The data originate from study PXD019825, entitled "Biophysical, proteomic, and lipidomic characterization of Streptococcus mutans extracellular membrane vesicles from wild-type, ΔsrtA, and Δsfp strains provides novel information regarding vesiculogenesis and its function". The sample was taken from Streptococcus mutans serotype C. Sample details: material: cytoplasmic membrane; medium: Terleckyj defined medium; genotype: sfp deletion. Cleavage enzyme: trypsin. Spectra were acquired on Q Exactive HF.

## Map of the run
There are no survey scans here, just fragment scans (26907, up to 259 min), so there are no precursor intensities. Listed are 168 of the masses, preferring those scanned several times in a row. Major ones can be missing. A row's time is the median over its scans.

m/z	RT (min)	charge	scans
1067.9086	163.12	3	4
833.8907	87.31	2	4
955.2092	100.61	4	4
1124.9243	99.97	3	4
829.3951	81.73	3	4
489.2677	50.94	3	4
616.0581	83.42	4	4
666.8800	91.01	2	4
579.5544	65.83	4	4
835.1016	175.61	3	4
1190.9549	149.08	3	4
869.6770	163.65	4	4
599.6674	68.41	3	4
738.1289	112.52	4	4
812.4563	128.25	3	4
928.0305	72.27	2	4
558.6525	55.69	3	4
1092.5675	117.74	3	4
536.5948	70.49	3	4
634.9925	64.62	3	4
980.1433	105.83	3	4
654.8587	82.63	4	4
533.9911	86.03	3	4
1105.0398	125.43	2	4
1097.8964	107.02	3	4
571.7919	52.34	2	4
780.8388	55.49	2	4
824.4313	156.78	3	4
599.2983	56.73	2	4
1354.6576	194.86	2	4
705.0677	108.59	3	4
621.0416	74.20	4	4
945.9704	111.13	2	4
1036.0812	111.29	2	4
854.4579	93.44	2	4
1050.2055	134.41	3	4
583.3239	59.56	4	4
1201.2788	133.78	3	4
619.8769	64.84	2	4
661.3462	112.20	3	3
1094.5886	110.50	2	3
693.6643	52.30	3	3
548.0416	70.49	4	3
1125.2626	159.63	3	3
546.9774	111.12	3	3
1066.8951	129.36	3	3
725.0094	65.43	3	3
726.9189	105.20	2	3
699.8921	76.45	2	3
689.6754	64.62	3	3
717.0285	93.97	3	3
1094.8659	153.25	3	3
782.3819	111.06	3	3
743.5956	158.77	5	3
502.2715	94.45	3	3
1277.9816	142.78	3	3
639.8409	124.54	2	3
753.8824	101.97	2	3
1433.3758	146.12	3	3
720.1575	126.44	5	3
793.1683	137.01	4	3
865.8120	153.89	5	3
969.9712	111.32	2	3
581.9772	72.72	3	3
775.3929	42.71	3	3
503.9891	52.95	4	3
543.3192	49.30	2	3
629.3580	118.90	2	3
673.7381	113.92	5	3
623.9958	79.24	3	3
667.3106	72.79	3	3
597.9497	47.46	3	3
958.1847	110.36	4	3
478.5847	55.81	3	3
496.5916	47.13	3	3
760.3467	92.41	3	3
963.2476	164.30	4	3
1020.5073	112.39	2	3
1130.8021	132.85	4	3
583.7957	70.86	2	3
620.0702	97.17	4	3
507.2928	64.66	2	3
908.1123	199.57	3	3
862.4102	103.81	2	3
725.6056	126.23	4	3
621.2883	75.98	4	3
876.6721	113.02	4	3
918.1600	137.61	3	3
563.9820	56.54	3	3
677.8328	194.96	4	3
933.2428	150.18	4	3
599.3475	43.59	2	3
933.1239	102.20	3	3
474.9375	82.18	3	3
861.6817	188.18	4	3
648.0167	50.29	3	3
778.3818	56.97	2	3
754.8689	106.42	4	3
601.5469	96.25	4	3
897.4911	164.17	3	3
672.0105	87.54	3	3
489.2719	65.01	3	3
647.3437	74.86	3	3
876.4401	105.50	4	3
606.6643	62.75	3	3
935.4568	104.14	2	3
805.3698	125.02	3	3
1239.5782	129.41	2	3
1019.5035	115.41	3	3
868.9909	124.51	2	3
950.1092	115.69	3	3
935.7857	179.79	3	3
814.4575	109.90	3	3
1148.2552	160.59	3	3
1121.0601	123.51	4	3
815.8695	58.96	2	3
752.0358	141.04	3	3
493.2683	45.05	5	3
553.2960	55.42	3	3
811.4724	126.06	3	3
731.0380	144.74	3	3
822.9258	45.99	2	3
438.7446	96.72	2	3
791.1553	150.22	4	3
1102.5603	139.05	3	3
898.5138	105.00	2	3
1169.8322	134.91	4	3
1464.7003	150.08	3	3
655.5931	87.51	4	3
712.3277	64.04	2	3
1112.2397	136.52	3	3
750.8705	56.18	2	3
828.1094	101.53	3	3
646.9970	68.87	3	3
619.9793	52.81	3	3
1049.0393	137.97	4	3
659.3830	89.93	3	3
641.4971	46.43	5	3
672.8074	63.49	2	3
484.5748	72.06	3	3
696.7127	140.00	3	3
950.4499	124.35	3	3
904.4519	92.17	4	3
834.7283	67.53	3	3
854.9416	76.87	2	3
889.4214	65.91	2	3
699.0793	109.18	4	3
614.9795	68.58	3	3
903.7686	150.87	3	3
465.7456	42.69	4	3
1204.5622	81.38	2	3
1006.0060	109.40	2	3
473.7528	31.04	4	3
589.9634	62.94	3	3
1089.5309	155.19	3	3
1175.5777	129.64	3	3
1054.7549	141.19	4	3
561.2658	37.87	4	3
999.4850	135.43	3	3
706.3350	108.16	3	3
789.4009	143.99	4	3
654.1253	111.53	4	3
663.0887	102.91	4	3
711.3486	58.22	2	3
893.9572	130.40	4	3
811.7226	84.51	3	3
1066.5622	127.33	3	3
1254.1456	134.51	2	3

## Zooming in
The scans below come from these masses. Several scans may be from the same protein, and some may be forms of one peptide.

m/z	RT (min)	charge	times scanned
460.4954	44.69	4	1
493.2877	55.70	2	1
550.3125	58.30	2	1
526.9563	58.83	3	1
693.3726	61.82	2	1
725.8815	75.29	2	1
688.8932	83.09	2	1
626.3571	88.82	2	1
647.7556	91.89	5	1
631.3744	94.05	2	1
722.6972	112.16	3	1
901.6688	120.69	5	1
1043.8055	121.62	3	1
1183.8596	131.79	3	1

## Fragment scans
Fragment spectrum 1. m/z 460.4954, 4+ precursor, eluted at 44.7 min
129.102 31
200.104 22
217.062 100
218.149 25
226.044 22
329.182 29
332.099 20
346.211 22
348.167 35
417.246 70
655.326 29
Peak annotations:
218.15	y2
346.21	y3
417.25	y4
655.33	b13++
129.10	y1-H2O
329.18	y3-NH3
200.10	internal-AQ
Proposed sequence: KDASLAELHSAADIAQAK
Confidence: 60%
From: a variant or close relative of ABC transporter ATP-binding protein (IGS65_003645, A0AAX1K576), if the peptide is right

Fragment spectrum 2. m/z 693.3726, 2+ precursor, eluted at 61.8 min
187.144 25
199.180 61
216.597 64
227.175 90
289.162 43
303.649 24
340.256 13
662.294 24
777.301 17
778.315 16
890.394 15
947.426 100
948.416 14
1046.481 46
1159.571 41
Peak annotations:
289.16	y2
662.29	y6
777.30	y7
890.39	y8
947.43	y9
1046.48	y10
1159.57	y11
227.18	b2
340.26	b3
199.18	a2
Proposed sequence: LIIVGIDNSGDNR
Confidence: 99%
From: Alpha/beta hydrolase (IGS65_001765, A0AAX1K398)

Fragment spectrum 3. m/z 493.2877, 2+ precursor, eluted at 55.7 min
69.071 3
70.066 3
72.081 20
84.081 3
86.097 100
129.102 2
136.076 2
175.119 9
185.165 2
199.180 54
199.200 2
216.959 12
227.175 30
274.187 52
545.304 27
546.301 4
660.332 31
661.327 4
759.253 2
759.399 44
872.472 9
Peak annotations:
175.12	y1
274.19	y2
545.30	y5
660.33	y6
759.40	y7
227.18	b2
199.18	a2
72.08	imm. V
86.10	imm. L/I
Proposed sequence: ILVDGVDVR
Confidence: 99%
From: ABC transporter ATP-binding protein (IGS65_003645, A0AAX1K576)

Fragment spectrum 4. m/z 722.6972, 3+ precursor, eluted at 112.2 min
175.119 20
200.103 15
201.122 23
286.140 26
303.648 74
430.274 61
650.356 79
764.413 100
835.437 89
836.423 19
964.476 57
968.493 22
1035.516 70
Peak annotations:
175.12	y1
430.27	y4
650.36	y6
764.41	y7
835.44	y8
964.48	y9
1035.52	y10
286.14	b3
968.49	b10
200.10	internal-GAA
Proposed sequence: IGDIGAAIQEYAEANGYGVVR
Confidence: 90%
From: Methionine aminopeptidase (map, A0AAX1K346)

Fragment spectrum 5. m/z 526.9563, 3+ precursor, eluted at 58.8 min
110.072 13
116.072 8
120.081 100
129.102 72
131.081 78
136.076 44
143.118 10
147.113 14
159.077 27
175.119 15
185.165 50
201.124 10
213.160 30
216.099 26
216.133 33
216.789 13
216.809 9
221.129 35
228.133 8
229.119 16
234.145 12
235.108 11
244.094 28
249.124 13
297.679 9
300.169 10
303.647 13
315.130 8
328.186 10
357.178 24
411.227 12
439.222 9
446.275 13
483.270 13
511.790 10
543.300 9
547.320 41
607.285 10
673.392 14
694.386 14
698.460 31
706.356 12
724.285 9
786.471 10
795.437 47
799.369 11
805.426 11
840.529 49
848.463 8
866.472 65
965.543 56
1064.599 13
Peak annotations:
147.11	y1
446.28	y4
547.32	y5
694.39	y6
795.44	y7
866.47	y8
965.54	y9
483.27	y9++
1064.60	y10
159.08	b2
129.10	y1-H2O
848.46	y8-H2O
131.08	a2
185.17	internal-LV-CO
201.12	internal-DL-CO
213.16	internal-LV
216.10	internal-QD-CO
221.13	internal-TF-CO
229.12	internal-DL
244.09	internal-QD
249.12	internal-TF
300.17	internal-GNK
315.13	internal-AQD
328.19	internal-DLV
357.18	internal-QDL
120.08	imm. F
Proposed sequence: SAQDLVVATFTGNKK
Confidence: 99%
From: Nucleoid-associated protein SMU_394c (SMU_394c, Q8DVS3)

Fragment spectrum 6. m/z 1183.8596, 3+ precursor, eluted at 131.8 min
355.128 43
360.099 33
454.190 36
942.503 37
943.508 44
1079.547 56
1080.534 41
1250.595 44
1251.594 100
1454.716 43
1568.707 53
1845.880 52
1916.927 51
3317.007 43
Peak annotations:
942.50	y7
1079.55	y8
1250.60	y20++
355.13	b4-H2O
454.19	b5-H2O
943.51	y7 13C
Proposed sequence: EGDAVDDEFAPNMNQAYIDC[Carbamidomethyl]TLHYYQSLLR with an M+1 precursor
Confidence: 25%
Competing matches: EGDAVDDEFAPNMNQAYIDC[Carbamidomethyl]TLHYYQ[Deamidated]SLLR (5%)
Deamidation and a 13C precursor both add about 1 Da.
From: Alpha/beta hydrolase (IGS65_001765, A0AAX1K398), if the peptide is right

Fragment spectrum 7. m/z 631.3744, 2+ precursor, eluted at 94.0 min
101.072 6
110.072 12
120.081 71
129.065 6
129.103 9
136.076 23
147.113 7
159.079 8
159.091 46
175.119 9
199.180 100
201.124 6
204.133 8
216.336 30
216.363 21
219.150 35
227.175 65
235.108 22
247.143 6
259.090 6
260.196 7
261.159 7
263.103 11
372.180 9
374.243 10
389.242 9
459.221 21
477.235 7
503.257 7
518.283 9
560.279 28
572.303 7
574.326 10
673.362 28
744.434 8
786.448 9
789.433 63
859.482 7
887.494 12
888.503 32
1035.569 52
Peak annotations:
147.11	y1
260.20	y2
389.24	y3
518.28	y4
789.43	y7
888.50	y8
1035.57	y9
227.18	b2
374.24	b3
129.10	y1-H2O
199.18	a2
219.15	internal-FV-CO
247.14	internal-FV
259.09	internal-EE
261.16	internal-IF
120.08	imm. F
Proposed sequence: LIFVGTLEELK
Confidence: 99%
From: ABC transporter ATP-binding protein (IGS65_003035, A0AAX1K418)

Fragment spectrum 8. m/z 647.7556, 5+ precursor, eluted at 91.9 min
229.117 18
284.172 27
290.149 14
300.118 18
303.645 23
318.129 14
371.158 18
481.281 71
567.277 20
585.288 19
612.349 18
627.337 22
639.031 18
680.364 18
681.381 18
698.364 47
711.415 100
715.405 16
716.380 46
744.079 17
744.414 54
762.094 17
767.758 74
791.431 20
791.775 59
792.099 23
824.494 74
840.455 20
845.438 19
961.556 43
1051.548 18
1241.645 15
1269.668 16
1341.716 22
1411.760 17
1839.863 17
Peak annotations:
284.17	y2
612.35	y5
711.42	y6
824.49	y7
961.56	y8
481.28	y8++
681.38	y18+++
744.08	y20+++
767.76	y21+++
791.43	y22+++
840.46	y23+++
716.38	b7
627.34	b6-H2O
698.36	b7-H2O
845.44	b8-H2O
290.15	internal-AFA
300.12	internal-SET-H2O
318.13	internal-SET
Proposed sequence: TIISETAFAASTQESRPILTGVHLVLTNHK
Confidence: 90%
From: Beta sliding clamp (dnaN, A0AAX1K1D9)

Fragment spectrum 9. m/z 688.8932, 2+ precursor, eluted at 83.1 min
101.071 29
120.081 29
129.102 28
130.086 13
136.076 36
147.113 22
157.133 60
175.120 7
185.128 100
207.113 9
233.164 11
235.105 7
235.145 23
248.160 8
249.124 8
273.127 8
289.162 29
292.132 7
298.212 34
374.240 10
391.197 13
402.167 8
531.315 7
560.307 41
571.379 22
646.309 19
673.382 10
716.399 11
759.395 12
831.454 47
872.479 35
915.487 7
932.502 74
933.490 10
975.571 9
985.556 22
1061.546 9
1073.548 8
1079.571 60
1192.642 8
Peak annotations:
147.11	y1
374.24	y3
560.31	y5
673.38	y6
831.45	y8
932.50	y9
1079.57	y10
1192.64	y11
185.13	b2
298.21	b3
129.10	y1-H2O
130.09	y1-NH3
915.49	y9-NH3
1061.55	y10-H2O
157.13	a2
249.12	internal-FT
120.08	imm. F
Proposed sequence: ALLFTGTIGENLK
Confidence: 99%
From: ABC transporter ATP-binding protein (IGS65_003645, A0AAX1K576)

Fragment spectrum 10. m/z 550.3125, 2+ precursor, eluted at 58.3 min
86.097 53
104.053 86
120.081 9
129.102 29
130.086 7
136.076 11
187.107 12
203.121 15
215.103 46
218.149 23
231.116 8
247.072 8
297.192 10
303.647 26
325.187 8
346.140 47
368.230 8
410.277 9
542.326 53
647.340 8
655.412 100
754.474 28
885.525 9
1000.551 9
Peak annotations:
218.15	y2
542.33	y6
655.41	y7
754.47	y8
885.53	y9
1000.55	y10
215.10	b2
346.14	b3
129.10	y1-H2O
130.09	y1-NH3
410.28	y4-H2O
187.11	a2
203.12	internal-MV-CO
231.12	internal-MV
247.07	internal-DM
325.19	internal-LGGP
86.10	imm. L/I
104.05	imm. M
Proposed sequence: VDMVLGGPIAK
Confidence: 99%
From: Methionine aminopeptidase (map, A0AAX1K346)

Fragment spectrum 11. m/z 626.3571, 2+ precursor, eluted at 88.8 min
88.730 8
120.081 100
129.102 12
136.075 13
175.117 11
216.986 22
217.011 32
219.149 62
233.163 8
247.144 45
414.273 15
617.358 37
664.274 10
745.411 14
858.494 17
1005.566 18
Peak annotations:
617.36	y6
745.41	y7
858.49	y8
1005.57	y9
247.14	b2
129.10	y1-H2O
219.15	a2
120.08	imm. F
Proposed sequence: VFFLQALNATK
Confidence: 90%
From: Beta sliding clamp (dnaN, A0AAX1K1D9)

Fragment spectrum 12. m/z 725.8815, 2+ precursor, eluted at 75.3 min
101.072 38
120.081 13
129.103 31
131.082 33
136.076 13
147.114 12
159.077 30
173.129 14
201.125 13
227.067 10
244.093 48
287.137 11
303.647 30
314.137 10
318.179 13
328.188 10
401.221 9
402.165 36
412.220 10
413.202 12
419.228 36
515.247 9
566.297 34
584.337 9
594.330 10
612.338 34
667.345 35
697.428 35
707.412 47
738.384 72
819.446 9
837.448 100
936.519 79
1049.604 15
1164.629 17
Against scan 5, this peptide measures about 128.10 Da lighter. Shared peaks include scan 5's b2 and y1. Shifted by that mass: that scan's y4 to 318.18 (y3 here), y5 to 419.23 (y4 here), y6 to 566.30 (y5 here), y7 to 667.35 (y6 here), y8 to 738.38 (y7 here).
Peak annotations:
147.11	y1
318.18	y3
419.23	y4
566.30	y5
667.35	y6
738.38	y7
837.45	y8
936.52	y9
1049.60	y10
1164.63	y11
159.08	b2
287.14	b3
402.17	b4
515.25	b5
129.10	y1-H2O
401.22	y4-H2O
819.45	y8-H2O
131.08	a2
244.09	internal-QD
328.19	internal-DLV
101.07	imm. Q
120.08	imm. F
Proposed sequence: SAQDLVVATFTGNK
Confidence: 99%
From: Nucleoid-associated protein SMU_394c (SMU_394c, Q8DVS3)

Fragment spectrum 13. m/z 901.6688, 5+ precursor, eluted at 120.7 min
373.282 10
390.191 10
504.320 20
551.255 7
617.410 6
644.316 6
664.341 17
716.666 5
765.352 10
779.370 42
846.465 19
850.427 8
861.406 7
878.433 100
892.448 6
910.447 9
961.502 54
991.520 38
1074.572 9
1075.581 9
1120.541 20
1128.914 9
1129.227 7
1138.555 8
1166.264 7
Peak annotations: no assignments
Proposed sequence: unassigned

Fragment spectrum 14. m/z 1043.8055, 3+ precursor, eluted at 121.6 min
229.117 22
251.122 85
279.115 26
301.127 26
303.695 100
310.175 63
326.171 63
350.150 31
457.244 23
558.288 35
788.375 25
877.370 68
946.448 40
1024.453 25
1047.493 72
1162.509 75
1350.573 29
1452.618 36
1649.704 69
Peak annotations:
310.18	y2
457.24	y3
558.29	y4
788.38	y6
946.45	y8
1047.49	y9
1162.51	y10
1350.57	y12
1649.70	y15
279.12	b2
350.15	b3
877.37	b8
1024.45	b9
251.12	a2
229.12	internal-DI
326.17	internal-PDI
Proposed sequence: MFASDPDIFVLDEPTTGMDTGTTETFYK
Confidence: 90%
From: Zinc transport system ATP-binding protein AdcC (IGS65_008675, A0AAX1K1V0)

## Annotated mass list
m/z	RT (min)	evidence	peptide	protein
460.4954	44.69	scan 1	KDASLAELHSAADIAQAK (uncertain)	a variant or close relative of ABC transporter ATP-binding protein (A0AAX1K576), if the peptide is right
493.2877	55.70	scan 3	ILVDGVDVR	ABC transporter ATP-binding protein (A0AAX1K576)
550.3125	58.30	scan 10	VDMVLGGPIAK	map
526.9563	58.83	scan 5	SAQDLVVATFTGNKK	SMU_394c
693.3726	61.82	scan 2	LIIVGIDNSGDNR	Alpha/beta hydrolase (A0AAX1K398)
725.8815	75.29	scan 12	SAQDLVVATFTGNK	SMU_394c
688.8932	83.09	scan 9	ALLFTGTIGENLK	ABC transporter ATP-binding protein (A0AAX1K576)
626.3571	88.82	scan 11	VFFLQALNATK	dnaN
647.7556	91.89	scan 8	TIISETAFAASTQESRPILTGVHLVLTNHK	dnaN
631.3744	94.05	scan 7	LIFVGTLEELK	ABC transporter ATP-binding protein (A0AAX1K418)
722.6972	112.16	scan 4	IGDIGAAIQEYAEANGYGVVR	map
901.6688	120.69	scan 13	unassigned	-
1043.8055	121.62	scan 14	MFASDPDIFVLDEPTTGMDTGTTETFYK	Zinc transport system ATP-binding protein AdcC (A0AAX1K1V0)
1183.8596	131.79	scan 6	EGDAVDDEFAPNMNQAYIDC[Carbamidomethyl]TLHYYQSLLR with an M+1 precursor (only a guess)	Alpha/beta hydrolase (A0AAX1K398), if the peptide is right

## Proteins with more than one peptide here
- Scans 3 and 9: 2 peptides of ABC transporter ATP-binding protein (IGS65_003645, A0AAX1K576). These scans cover residues 391-399 and 417-429 of its 578 residues. Scan 1 may belong here too.
- Scans 4 and 10: 2 peptides of Methionine aminopeptidase (map, A0AAX1K346). These scans cover residues 97-107 and 174-194 of its 286 residues.
- Scans 5 and 12: 2 peptides of Nucleoid-associated protein SMU_394c (SMU_394c, Q8DVS3). These scans cover residues 34-48 of its 99 residues.
- Scans 8 and 11: 2 peptides of Beta sliding clamp (dnaN, A0AAX1K1D9). These scans cover residues 9-19 and 144-173 of its 378 residues.